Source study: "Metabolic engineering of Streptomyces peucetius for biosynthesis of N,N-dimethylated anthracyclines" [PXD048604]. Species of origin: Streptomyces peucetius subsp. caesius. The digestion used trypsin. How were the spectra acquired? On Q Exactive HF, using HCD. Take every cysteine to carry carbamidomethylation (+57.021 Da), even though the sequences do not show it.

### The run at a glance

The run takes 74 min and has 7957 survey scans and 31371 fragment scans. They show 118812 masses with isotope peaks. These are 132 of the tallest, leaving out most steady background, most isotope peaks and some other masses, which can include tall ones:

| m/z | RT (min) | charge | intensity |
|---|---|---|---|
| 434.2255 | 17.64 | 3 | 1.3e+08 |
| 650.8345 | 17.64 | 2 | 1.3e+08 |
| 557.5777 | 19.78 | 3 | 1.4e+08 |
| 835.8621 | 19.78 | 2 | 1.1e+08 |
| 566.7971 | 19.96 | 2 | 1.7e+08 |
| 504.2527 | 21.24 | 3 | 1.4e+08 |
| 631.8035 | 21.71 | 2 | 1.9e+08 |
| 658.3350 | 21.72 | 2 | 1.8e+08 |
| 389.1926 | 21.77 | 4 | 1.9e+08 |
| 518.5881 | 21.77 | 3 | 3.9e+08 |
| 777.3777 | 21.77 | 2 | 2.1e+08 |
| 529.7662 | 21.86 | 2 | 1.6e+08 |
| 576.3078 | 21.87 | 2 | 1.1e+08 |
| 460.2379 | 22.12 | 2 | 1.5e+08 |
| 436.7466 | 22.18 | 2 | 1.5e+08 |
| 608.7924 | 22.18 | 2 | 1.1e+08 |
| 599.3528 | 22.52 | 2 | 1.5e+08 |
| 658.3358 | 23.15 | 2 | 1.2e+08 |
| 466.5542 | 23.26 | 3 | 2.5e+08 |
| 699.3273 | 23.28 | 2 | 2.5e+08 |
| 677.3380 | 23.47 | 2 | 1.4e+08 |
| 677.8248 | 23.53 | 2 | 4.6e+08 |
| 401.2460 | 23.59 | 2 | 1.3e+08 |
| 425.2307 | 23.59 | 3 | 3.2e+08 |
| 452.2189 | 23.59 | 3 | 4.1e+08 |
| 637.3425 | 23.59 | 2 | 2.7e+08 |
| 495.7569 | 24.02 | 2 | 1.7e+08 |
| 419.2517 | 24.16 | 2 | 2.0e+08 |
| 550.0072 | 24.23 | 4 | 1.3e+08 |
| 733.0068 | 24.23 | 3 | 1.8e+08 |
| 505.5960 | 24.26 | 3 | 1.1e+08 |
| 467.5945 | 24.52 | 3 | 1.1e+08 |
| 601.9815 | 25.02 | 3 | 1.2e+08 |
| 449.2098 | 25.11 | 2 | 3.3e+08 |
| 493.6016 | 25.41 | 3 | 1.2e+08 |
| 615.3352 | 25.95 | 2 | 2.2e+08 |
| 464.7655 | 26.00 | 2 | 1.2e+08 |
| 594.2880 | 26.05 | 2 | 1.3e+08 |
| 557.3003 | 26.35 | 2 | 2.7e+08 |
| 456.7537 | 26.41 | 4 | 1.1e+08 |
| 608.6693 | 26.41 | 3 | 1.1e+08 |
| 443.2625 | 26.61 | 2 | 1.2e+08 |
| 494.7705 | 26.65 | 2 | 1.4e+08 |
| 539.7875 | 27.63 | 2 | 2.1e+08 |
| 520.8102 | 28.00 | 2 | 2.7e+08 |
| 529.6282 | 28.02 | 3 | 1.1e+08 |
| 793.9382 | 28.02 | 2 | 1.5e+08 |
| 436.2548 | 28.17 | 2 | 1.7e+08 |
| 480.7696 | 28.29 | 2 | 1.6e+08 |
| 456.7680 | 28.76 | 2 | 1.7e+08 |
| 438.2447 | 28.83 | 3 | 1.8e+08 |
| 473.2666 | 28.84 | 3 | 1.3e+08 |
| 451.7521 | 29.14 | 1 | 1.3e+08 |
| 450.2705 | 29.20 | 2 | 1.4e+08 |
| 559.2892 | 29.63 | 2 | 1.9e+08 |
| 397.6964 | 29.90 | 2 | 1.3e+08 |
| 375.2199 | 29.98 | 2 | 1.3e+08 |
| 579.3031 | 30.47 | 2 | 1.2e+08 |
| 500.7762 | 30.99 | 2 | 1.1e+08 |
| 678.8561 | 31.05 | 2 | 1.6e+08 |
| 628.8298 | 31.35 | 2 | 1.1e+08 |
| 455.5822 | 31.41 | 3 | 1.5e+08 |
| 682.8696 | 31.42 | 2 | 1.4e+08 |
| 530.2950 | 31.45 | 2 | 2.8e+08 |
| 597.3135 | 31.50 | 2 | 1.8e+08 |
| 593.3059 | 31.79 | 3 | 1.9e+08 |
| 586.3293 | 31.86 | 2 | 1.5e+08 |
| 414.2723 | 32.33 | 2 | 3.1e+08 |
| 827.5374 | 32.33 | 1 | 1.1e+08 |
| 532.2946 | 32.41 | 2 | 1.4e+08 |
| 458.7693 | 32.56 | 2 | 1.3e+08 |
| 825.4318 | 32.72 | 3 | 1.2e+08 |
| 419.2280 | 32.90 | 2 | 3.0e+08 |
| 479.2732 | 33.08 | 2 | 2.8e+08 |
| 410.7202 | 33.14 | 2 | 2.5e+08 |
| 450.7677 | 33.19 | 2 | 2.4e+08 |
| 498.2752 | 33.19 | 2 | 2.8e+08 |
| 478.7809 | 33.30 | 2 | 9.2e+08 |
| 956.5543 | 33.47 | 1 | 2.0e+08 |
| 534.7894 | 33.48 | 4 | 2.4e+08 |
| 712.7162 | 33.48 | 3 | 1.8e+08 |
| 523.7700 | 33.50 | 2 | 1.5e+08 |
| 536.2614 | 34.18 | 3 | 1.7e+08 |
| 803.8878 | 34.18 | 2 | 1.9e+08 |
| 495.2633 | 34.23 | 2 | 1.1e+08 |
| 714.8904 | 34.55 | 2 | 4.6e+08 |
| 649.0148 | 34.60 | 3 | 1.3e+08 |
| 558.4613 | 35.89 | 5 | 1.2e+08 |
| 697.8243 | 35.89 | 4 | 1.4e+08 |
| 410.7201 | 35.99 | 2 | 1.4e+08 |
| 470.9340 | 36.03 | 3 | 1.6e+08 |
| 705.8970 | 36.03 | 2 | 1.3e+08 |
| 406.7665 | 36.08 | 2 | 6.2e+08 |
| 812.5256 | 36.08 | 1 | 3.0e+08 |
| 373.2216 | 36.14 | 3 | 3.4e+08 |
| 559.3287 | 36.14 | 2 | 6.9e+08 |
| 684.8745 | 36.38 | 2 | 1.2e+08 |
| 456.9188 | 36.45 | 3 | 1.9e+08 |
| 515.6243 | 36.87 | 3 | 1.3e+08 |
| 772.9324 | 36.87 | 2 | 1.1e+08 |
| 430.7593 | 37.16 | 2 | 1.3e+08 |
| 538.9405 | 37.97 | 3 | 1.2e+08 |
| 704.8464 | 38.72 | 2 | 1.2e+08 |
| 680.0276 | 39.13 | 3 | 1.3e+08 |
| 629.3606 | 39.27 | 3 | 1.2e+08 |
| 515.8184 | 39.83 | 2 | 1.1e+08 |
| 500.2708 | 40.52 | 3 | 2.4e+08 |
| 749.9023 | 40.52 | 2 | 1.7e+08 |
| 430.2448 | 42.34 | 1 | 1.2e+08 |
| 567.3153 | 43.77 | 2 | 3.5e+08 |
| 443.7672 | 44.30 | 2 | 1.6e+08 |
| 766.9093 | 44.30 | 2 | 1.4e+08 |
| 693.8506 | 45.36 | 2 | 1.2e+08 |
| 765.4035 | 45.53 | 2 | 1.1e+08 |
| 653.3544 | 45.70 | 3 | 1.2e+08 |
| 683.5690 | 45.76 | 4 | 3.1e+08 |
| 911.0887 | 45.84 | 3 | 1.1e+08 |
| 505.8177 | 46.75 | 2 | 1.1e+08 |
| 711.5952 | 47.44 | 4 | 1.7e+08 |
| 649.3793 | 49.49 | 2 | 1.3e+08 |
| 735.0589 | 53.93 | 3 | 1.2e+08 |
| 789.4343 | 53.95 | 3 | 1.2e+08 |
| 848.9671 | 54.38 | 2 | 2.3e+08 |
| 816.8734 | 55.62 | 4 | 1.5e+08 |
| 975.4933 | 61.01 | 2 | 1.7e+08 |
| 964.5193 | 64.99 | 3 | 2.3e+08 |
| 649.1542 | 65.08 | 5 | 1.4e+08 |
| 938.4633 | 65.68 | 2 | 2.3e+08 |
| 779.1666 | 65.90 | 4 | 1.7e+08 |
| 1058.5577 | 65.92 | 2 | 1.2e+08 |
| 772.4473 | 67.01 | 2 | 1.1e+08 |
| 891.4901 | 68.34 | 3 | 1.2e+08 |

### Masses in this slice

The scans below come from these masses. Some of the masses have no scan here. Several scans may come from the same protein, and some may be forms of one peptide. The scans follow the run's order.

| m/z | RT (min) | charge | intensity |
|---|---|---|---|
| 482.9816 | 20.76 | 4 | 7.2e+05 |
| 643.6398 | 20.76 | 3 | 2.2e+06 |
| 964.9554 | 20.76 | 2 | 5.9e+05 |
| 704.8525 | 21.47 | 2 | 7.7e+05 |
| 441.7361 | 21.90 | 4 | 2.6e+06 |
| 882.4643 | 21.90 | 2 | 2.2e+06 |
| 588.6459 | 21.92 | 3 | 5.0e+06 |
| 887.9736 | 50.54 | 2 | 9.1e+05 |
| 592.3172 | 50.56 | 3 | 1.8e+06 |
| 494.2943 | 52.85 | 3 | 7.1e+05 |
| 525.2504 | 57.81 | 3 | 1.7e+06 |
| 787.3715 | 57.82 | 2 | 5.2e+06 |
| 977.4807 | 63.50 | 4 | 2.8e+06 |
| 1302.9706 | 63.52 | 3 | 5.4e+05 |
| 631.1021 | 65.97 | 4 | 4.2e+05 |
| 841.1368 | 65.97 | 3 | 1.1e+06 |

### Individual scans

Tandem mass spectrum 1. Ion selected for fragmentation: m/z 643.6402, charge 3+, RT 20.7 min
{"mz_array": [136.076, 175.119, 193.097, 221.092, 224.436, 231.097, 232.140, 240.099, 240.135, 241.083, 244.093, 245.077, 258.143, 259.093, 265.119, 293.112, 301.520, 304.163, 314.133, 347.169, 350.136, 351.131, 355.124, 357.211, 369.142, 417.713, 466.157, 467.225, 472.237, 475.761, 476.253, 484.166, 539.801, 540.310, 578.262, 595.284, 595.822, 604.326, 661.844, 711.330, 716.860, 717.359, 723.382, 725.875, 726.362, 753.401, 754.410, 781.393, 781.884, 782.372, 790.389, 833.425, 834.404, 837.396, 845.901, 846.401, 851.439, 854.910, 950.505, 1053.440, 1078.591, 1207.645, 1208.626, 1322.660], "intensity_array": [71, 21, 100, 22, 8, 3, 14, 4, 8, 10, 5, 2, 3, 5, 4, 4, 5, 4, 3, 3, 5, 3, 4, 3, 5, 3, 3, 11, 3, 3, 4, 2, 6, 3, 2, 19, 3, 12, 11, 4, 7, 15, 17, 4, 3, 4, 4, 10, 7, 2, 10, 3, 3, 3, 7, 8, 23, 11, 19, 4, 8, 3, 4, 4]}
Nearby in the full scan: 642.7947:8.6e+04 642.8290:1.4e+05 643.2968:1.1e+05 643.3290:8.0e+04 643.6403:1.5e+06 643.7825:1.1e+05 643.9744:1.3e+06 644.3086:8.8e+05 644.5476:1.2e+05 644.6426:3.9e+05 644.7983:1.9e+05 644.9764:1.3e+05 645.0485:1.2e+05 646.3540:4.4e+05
Ranked matches:
  GYEEQDEKVQKQYER | 0.99
Protein: DNA-directed RNA polymerase subunit beta' (rpoC, A0ABY6I9X6)
What each peak is: 136.076 imm(Y) | 175.119 y1 | 193.097 a2 | 221.092 b2 | 231.097 internal-EE-CO | 240.135 internal-EK-H2O | 241.083 internal-EE-H2O | 244.093 internal-QD | 245.077 internal-DE | 258.143 internal-EK | 259.093 internal-EE | 265.119 internal-YE-CO | 293.112 internal-YE | 304.163 y2 | 350.136 b3 | 357.211 internal-EKV | 417.713 y6-NH3++ | 467.225 y3 | 472.237 internal-DEKV | 475.761 y7++ | 539.801 y8++ | 578.262 y4-NH3 | 595.284 y4 | 604.326 y9++ | 661.844 y10++ | 716.860 y11-H2O++ | 717.359 y11-NH3++ | 723.382 y5 | 725.875 y11++ | 781.393 y12-H2O++ | 781.884 y12-NH3++ | 790.389 y12++ | 833.425 y6-H2O | 834.404 y6-NH3 | 845.901 y13-H2O++ | 846.401 y13-NH3++ | 851.439 y6 | 854.910 y13++ | 950.505 y7 | 1078.591 y8 | 1207.645 y9 | 1322.660 y10

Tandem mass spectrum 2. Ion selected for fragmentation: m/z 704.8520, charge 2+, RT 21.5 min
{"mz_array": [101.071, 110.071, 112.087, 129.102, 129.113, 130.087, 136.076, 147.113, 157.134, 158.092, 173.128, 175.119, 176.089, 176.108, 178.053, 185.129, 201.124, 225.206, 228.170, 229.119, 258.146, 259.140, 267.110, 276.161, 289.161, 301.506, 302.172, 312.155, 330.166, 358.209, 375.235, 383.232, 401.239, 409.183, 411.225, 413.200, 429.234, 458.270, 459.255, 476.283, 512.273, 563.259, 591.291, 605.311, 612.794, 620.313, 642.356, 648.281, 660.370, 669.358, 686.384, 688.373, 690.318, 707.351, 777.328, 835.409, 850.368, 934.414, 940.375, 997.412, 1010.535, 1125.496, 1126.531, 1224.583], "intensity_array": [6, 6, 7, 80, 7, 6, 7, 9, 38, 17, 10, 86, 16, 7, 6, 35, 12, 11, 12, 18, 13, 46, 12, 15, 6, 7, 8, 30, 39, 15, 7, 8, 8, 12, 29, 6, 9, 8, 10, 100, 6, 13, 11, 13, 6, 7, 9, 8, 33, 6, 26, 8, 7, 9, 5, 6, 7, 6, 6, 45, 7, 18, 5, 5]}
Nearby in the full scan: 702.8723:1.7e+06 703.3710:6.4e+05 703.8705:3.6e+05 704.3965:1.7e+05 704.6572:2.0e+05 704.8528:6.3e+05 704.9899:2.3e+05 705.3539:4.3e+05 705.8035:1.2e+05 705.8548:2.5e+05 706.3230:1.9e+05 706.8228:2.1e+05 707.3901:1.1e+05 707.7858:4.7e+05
Ranked matches:
  AIVKGYEEQDEK | 0.99
Protein: DNA-directed RNA polymerase subunit beta' (rpoC, A0ABY6I9X6)
What each peak is: 101.071 imm(Q) | 129.102 y1-H2O | 130.087 y1-NH3 | 136.076 imm(Y) | 147.113 y1 | 157.134 a2 | 185.129 b2 | 258.146 y2-H2O | 563.259 y9++ | 612.794 y10++ | 648.281 y5 | 777.328 y6 | 940.375 y7 | 997.412 y8 | 1125.496 y9 | 1224.583 y10

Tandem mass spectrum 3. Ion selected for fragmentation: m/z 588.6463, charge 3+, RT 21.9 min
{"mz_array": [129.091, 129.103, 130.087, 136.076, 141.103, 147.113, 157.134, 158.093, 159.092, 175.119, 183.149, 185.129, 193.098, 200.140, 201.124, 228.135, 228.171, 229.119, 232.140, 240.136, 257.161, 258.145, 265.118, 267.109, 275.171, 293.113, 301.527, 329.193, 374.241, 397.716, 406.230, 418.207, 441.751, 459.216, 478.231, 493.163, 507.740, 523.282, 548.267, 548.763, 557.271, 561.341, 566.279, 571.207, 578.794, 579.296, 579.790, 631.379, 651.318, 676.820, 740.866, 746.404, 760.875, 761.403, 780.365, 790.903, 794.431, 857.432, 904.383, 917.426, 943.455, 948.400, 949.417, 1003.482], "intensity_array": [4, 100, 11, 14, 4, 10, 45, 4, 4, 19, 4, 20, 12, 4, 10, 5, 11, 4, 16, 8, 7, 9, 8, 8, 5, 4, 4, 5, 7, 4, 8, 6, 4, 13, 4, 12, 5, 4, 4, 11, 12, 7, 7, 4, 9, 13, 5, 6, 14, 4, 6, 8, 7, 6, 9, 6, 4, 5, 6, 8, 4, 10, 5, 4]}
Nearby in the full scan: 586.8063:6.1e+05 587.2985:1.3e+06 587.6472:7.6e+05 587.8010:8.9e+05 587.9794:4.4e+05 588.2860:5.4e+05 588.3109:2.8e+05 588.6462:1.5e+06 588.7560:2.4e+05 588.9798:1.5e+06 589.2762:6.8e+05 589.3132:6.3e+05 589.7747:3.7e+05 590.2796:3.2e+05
Against scan 2, this peptide measures about 355.23 Da heavier. Recurring here: scan 2's b2 and y1. Shifted by that mass, divided by the ion's charge: that scan's y9++ to 740.866 (y12++ here).
Ranked matches:
  AIVKGYEEQDEKVQK | 0.99
Protein: DNA-directed RNA polymerase subunit beta' (rpoC, A0ABY6I9X6)
What each peak is: 129.103 y1-H2O | 130.087 y1-NH3 | 136.076 imm(Y) | 147.113 y1 | 157.134 a2 | 185.129 b2 | 257.161 y2-H2O | 258.145 y2-NH3 | 275.171 y2 | 374.241 y3 | 478.231 internal-KGYE | 631.379 y5 | 676.820 y11++ | 740.866 y12++ | 746.404 y6 | 857.432 y7-NH3

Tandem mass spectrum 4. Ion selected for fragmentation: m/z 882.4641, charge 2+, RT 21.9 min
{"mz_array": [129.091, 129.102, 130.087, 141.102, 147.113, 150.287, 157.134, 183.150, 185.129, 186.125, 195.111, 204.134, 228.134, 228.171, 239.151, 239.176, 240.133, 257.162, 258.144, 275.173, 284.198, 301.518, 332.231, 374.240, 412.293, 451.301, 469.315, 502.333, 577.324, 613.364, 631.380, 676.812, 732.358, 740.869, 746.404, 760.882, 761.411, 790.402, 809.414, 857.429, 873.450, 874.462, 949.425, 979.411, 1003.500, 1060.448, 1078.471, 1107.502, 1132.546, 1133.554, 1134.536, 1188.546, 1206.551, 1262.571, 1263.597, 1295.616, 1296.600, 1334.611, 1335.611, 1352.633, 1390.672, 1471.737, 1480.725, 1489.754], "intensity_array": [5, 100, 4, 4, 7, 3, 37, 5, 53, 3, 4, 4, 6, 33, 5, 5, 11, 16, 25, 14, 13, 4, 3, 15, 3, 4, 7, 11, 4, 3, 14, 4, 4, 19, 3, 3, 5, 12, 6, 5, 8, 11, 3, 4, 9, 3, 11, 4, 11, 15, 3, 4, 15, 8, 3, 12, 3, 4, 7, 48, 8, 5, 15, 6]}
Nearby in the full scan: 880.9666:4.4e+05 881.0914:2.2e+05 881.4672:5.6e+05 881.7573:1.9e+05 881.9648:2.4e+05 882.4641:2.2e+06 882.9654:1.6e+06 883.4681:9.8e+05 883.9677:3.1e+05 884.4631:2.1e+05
The same neutral mass as scan 3, at another charge and at about the same time. Shared peaks include that scan's b2, y1, y2, y3, y5, y6, y11++ and y12++.
Ranked matches:
  AIVKGYEEQDEKVQK | 0.99
Protein: DNA-directed RNA polymerase subunit beta' (rpoC, A0ABY6I9X6)
What each peak is: 129.102 y1-H2O | 130.087 y1-NH3 | 147.113 y1 | 157.134 a2 | 185.129 b2 | 186.125 internal-KG | 228.134 internal-VQ | 228.171 internal-VK | 257.162 y2-H2O | 258.144 y2-NH3 | 275.173 y2 | 284.198 b3 | 374.240 y3 | 412.293 b4 | 451.301 b5-H2O | 469.315 b5 | 502.333 y4 | 613.364 y5-H2O | 631.380 y5 | 676.812 y11++ | 732.358 y12-NH3++ | 740.869 y12++ | 746.404 y6 | 761.411 b7 | 790.402 y13++ | 809.414 b14++ | 857.429 y7-NH3 | 873.450 parent-H2O++ | 874.462 y7 | 1003.500 y8 | 1132.546 y9 | 1133.554 b10 | 1262.571 b11 | 1295.616 y10 | 1334.611 y11-H2O | 1335.611 y11-NH3 | 1352.633 y11 | 1390.672 b12 | 1471.737 b13-H2O | 1480.725 y12 | 1489.754 b13

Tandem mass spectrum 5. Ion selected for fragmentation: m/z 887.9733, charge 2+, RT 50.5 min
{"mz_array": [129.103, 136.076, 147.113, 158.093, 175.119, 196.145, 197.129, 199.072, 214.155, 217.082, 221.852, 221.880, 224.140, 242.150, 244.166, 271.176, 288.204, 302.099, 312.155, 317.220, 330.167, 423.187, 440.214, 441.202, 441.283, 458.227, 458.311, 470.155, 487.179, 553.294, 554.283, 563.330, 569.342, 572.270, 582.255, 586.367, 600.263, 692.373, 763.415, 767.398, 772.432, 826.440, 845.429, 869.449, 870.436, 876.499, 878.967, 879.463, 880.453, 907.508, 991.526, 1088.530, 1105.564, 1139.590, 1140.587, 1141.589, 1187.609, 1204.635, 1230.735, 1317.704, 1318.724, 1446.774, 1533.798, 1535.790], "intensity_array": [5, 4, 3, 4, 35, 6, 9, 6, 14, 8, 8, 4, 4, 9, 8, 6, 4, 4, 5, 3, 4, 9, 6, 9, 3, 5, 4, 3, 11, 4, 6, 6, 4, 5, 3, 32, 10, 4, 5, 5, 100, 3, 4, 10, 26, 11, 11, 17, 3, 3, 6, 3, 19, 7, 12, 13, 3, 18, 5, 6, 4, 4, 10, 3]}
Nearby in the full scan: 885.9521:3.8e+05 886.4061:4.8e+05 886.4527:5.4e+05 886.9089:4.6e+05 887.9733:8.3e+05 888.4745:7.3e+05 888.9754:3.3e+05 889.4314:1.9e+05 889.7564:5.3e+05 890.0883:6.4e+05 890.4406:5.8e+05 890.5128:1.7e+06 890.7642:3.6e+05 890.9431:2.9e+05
Ranked matches:
  QLSEIVNDLAERYPK | 0.99
Protein: DNA-directed RNA polymerase subunit beta' (rpoC, A0ABY6I9X6)
What each peak is: 129.103 y1-H2O | 136.076 imm(Y) | 147.113 y1 | 214.155 a2 | 224.140 b2-H2O | 242.150 b2 | 244.166 y2 | 312.155 b3-NH3 | 330.167 internal-LSE | 440.214 b4-H2O | 441.202 b4-NH3 | 458.227 b4 | 553.294 y9++ | 554.283 b5-NH3 | 563.330 y4 | 692.373 y5 | 763.415 y6 | 767.398 y13++ | 876.499 y7 | 878.967 parent-H2O++ | 879.463 parent-NH3++ | 991.526 y8 | 1088.530 y9-NH3 | 1105.564 y9 | 1187.609 y10-NH3 | 1204.635 y10 | 1317.704 y11 | 1446.774 y12 | 1533.798 y13

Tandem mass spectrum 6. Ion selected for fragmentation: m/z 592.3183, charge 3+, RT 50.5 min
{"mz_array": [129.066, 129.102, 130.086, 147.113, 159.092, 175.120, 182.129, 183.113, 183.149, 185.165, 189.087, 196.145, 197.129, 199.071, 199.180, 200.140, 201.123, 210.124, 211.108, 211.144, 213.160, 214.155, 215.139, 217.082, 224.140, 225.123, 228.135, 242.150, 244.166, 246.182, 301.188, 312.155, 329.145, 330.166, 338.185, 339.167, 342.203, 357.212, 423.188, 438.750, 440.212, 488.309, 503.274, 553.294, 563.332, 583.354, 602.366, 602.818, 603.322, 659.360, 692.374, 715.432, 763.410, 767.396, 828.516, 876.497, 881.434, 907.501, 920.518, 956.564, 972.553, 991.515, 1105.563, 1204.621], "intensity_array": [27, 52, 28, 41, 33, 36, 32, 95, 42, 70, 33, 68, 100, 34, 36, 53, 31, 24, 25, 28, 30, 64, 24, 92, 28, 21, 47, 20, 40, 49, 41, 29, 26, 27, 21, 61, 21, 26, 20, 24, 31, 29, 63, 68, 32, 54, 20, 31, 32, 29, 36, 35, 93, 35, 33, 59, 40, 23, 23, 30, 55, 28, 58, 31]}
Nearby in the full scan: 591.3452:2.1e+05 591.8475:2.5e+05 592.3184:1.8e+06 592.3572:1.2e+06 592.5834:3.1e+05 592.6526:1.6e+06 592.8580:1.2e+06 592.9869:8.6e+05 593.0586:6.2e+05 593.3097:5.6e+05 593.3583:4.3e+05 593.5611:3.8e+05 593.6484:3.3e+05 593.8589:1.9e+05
The same neutral mass as scan 5, at another charge and at about the same time. Recurring here: scan 5's y5, y6, y7, y8, y9, y9++, y10 and y13++.
Ranked matches:
  QLSEIVNDLAERYPK | 0.99
Protein: DNA-directed RNA polymerase subunit beta' (rpoC, A0ABY6I9X6)
What each peak is: 129.102 y1-H2O | 130.086 y1-NH3 | 147.113 y1 | 214.155 a2 | 224.140 b2-H2O | 225.123 b2-NH3 | 242.150 b2 | 244.166 y2 | 301.188 a3 | 312.155 b3-NH3 | 329.145 internal-VND | 330.166 internal-LSE | 342.203 internal-EIV | 438.750 y7++ | 440.212 b4-H2O | 553.294 y9++ | 563.332 y4 | 602.818 y10++ | 603.322 y10++ 13C | 659.360 y11++ | 692.374 y5 | 763.410 y6 | 767.396 y13++ | 876.497 y7 | 881.434 b8-H2O | 991.515 y8 | 1105.563 y9 | 1204.621 y10

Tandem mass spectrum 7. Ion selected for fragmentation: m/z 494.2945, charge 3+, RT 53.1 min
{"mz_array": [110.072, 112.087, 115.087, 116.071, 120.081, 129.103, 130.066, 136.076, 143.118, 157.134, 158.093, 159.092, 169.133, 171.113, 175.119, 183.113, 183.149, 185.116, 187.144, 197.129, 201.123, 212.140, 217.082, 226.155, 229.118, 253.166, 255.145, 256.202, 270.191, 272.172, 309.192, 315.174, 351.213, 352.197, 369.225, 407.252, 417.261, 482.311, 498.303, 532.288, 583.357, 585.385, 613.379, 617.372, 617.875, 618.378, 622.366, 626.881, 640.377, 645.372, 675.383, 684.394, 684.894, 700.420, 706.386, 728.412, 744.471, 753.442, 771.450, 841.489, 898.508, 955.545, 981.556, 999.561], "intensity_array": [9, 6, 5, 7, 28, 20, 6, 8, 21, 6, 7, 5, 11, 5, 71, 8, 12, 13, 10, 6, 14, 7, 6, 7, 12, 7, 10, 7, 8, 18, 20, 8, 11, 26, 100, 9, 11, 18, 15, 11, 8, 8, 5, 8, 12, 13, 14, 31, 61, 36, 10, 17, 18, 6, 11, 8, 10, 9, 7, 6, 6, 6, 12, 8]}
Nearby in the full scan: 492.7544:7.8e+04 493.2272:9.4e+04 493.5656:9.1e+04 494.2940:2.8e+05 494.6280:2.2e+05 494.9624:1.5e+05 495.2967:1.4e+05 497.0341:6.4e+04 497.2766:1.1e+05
Ranked matches:
  IDIRFPVGTIPPR | 0.99
Protein: DNA-directed RNA polymerase subunit beta' (rpoC, A0ABY6I9X6)
What each peak is: 112.087 imm(R-NH3) | 120.081 imm(F) | 158.093 y1-NH3 | 169.133 internal-PV-CO | 175.119 y1 | 185.116 y3++ | 197.129 internal-PV | 201.123 a2 | 229.118 b2 | 255.145 y2-NH3 | 270.191 internal-IR | 272.172 y2 | 351.213 y3-H2O | 352.197 y3-NH3 | 369.225 y3 | 417.261 internal-IRF | 482.311 y4 | 498.303 b4 | 532.288 internal-DIRF | 583.357 y5 | 617.875 y11-H2O++ | 618.378 y11-H2O++ 13C | 622.366 y6-H2O | 626.881 y11++ | 640.377 y6 | 645.372 b5 | 675.383 y12-H2O++ | 684.394 y12++ | 684.894 y12++ 13C | 841.489 b7 | 898.508 b8 | 981.556 b9-H2O | 999.561 b9

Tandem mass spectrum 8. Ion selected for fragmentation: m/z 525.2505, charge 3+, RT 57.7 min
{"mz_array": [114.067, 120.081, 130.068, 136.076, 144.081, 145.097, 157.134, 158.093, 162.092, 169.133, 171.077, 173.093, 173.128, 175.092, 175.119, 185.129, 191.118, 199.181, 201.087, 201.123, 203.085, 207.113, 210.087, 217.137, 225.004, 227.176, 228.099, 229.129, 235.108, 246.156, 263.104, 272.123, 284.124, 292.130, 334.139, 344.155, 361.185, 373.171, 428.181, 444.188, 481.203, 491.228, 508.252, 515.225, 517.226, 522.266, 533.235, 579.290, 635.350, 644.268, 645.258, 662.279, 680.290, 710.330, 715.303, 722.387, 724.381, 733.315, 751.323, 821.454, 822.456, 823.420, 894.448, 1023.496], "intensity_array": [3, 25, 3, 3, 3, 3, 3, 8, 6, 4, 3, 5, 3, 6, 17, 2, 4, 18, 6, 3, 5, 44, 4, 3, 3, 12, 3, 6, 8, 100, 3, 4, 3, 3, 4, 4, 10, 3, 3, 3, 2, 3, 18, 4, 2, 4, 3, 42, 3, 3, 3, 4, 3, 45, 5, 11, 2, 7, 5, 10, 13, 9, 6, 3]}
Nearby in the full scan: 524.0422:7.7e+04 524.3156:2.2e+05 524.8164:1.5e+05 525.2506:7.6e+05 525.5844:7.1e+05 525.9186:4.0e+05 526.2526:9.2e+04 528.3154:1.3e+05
Ranked matches:
  SFGSTAEAIMAFDAR | 0.99
Protein: DNA-directed RNA polymerase subunit beta' (rpoC, A0ABY6I9X6)
What each peak is: 120.081 imm(F) | 145.097 internal-TA-CO | 157.134 internal-AI-CO | 158.093 y1-NH3 | 173.093 internal-TA | 175.092 internal-MA-CO | 175.119 y1 | 185.129 internal-AI | 201.087 internal-AE | 203.085 internal-MA | 207.113 a2 | 229.129 y2-NH3 | 235.108 b2 | 246.156 y2 | 263.104 internal-FD | 272.123 internal-AEA | 292.130 b3 | 334.139 internal-AFD | 344.155 y3-NH3 | 361.185 y3 | 373.171 internal-TAEA | 491.228 y4-NH3 | 508.252 y4 | 533.235 b6-H2O | 579.290 y5 | 662.279 b7-H2O | 680.290 b7 | 710.330 y6 | 733.315 b8-H2O | 751.323 b8 | 823.420 y7 | 894.448 y8 | 1023.496 y9

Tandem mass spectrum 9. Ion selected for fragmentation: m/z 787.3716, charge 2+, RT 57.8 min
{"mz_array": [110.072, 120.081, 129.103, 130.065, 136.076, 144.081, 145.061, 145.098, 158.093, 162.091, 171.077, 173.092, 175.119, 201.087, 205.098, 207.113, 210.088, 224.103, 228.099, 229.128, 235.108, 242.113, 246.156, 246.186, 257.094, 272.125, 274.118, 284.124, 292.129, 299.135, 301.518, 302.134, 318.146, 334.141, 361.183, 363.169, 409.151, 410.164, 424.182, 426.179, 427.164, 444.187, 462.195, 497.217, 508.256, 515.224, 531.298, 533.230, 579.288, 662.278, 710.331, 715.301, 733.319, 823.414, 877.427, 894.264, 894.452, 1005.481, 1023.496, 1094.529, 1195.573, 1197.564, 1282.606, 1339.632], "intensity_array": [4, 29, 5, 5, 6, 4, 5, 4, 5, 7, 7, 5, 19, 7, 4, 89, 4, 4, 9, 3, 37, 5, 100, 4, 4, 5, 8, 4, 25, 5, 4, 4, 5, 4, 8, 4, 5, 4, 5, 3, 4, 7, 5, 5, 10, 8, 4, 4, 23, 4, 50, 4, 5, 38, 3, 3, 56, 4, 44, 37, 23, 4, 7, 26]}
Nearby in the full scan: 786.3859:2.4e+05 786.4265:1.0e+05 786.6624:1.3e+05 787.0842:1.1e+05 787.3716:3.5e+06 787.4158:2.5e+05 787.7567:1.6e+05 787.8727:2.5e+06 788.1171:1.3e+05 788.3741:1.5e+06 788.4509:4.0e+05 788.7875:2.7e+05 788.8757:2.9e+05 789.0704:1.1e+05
The same neutral mass as scan 8, at another charge and at about the same time. Recurring here: that scan's y2, y3, y4, y5, y6, y7, y8 and y9.
Ranked matches:
  SFGSTAEAIMAFDAR | 0.99
Protein: DNA-directed RNA polymerase subunit beta' (rpoC, A0ABY6I9X6)
What each peak is: 120.081 imm(F) | 145.061 internal-GS | 145.098 internal-TA-CO | 158.093 y1-NH3 | 173.092 internal-TA | 175.119 y1 | 201.087 internal-AE | 205.098 internal-FG | 207.113 a2 | 229.128 y2-NH3 | 235.108 b2 | 246.156 y2 | 272.125 internal-AEA | 274.118 b3-H2O | 284.124 internal-TAE-H2O | 292.129 b3 | 302.134 internal-TAE | 334.141 internal-AFD | 361.183 y3 | 462.195 b5-H2O | 508.256 y4 | 533.230 b6-H2O | 579.288 y5 | 662.278 b7-H2O | 710.331 y6 | 733.319 b8-H2O | 823.414 y7 | 877.427 y8-NH3 | 894.452 y8 | 1005.481 y9-H2O | 1023.496 y9 | 1094.529 y10 | 1195.573 y11 | 1282.606 y12 | 1339.632 y13

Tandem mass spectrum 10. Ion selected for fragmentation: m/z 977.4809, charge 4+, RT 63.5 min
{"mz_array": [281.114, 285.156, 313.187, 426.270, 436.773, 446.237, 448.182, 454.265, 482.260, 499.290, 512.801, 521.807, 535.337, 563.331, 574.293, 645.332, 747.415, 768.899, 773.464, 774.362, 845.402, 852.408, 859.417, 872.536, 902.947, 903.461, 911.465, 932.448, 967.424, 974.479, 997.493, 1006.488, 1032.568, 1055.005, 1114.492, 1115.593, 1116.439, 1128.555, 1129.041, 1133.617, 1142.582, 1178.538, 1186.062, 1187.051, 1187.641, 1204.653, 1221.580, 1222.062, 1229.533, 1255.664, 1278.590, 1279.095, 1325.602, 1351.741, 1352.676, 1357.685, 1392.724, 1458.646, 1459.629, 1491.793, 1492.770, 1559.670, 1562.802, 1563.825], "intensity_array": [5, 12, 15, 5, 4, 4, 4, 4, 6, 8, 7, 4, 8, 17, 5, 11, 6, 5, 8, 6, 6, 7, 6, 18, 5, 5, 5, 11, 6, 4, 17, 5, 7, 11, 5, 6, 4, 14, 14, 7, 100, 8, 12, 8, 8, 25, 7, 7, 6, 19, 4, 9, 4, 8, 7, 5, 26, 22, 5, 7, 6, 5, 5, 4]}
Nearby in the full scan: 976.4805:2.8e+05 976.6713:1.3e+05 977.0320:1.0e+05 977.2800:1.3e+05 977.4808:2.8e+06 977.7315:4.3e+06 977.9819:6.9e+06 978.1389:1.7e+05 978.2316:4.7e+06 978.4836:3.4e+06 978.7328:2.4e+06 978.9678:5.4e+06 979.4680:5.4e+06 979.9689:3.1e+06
Ranked matches:
  AIQIHPLVCTAFNADFDGDQMAVHLPLSAEAQAEAR | 0.99
Protein: DNA-directed RNA polymerase subunit beta' (rpoC, A0ABY6I9X6)
What each peak is: 313.187 b3 | 426.270 b4 | 436.773 b8++ | 446.237 y4 | 448.182 internal-FNAD | 535.337 a5 | 563.331 b5 | 574.293 y5 | 645.332 y6 | 768.899 b14++ | 773.464 b7 | 774.362 y7 | 845.402 y8 | 872.536 b8 | 902.947 y17-NH3++ | 911.465 y17++ | 932.448 y9 | 997.493 y19++ | 1032.568 b9 | 1055.005 y20++ | 1115.593 b10-H2O | 1128.555 y21++ | 1133.617 b10 | 1142.582 y11 | 1186.062 y22++ | 1187.641 b11-NH3 | 1204.653 b11 | 1221.580 y23++ | 1255.664 y12 | 1278.590 y24++ | 1279.095 y24++ 13C | 1351.741 b12 | 1392.724 y13 | 1491.793 y14

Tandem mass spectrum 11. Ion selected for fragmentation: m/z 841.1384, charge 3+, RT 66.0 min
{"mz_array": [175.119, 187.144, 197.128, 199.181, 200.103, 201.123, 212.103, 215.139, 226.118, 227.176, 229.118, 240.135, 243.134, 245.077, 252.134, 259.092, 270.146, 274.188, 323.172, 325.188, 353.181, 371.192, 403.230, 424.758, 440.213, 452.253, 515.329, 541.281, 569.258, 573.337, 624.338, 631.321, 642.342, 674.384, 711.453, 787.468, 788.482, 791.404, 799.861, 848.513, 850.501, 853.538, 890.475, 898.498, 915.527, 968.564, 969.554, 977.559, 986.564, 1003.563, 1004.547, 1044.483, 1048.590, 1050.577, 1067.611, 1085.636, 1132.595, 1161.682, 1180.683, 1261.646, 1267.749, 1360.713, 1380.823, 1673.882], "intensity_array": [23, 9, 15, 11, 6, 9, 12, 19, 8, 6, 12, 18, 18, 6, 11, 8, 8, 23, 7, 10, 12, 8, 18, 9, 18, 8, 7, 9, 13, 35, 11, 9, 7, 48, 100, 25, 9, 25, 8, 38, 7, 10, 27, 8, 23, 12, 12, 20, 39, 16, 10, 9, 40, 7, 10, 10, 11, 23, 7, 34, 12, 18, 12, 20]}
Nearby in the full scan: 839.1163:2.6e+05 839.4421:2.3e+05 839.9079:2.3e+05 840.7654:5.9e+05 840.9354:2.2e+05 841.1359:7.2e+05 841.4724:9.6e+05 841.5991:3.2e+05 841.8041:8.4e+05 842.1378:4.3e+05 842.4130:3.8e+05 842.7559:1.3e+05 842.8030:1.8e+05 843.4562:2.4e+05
Ranked matches:
  GRTVVYDVLEEVIAEHPVLLNR | 0.90
Protein: DNA-directed RNA polymerase subunit beta' (rpoC, A0ABY6I9X6)
What each peak is: 175.119 y1 | 424.758 y7++ | 515.329 y4 | 631.321 b11++ | 711.453 y6 | 791.404 b7 | 848.513 y7 | 890.475 b8 | 977.559 y8 | 1003.563 b9 | 1048.590 y9 | 1132.595 b10 | 1161.682 y10 | 1261.646 b11 | 1360.713 b12 | 1673.882 b15

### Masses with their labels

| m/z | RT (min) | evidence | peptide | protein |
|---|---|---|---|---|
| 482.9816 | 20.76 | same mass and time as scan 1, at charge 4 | GYEEQDEKVQKQYER | rpoC |
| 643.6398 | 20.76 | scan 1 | GYEEQDEKVQKQYER | rpoC |
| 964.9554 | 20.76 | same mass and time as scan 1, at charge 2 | GYEEQDEKVQKQYER | rpoC |
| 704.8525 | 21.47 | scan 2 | AIVKGYEEQDEK | rpoC |
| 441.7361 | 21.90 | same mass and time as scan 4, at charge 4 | AIVKGYEEQDEKVQK | rpoC |
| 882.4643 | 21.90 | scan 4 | AIVKGYEEQDEKVQK | rpoC |
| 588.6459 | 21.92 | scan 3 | AIVKGYEEQDEKVQK | rpoC |
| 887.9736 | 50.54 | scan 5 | QLSEIVNDLAERYPK | rpoC |
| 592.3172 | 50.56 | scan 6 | QLSEIVNDLAERYPK | rpoC |
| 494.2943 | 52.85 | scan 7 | IDIRFPVGTIPPR | rpoC |
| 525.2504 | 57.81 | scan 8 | SFGSTAEAIMAFDAR | rpoC |
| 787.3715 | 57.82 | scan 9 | SFGSTAEAIMAFDAR | rpoC |
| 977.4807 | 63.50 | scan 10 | AIQIHPLVCTAFNADFDGDQMAVHLPLSAEAQAEAR | rpoC |
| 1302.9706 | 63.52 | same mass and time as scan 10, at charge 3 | AIQIHPLVCTAFNADFDGDQMAVHLPLSAEAQAEAR | rpoC |
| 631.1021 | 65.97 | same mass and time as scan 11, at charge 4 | GRTVVYDVLEEVIAEHPVLLNR | rpoC |
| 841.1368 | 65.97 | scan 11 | GRTVVYDVLEEVIAEHPVLLNR | rpoC |

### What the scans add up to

- Scans 1, 2, 3, 4, 5, 6, 7, 8, 9, 10 and 11: 8 peptides of DNA-directed RNA polymerase subunit beta' (rpoC, A0ABY6I9X6). These scans cover residues 479-500, 521-556, 603-617, 625-637, 687-701 and 739-757 of its 1299 residues.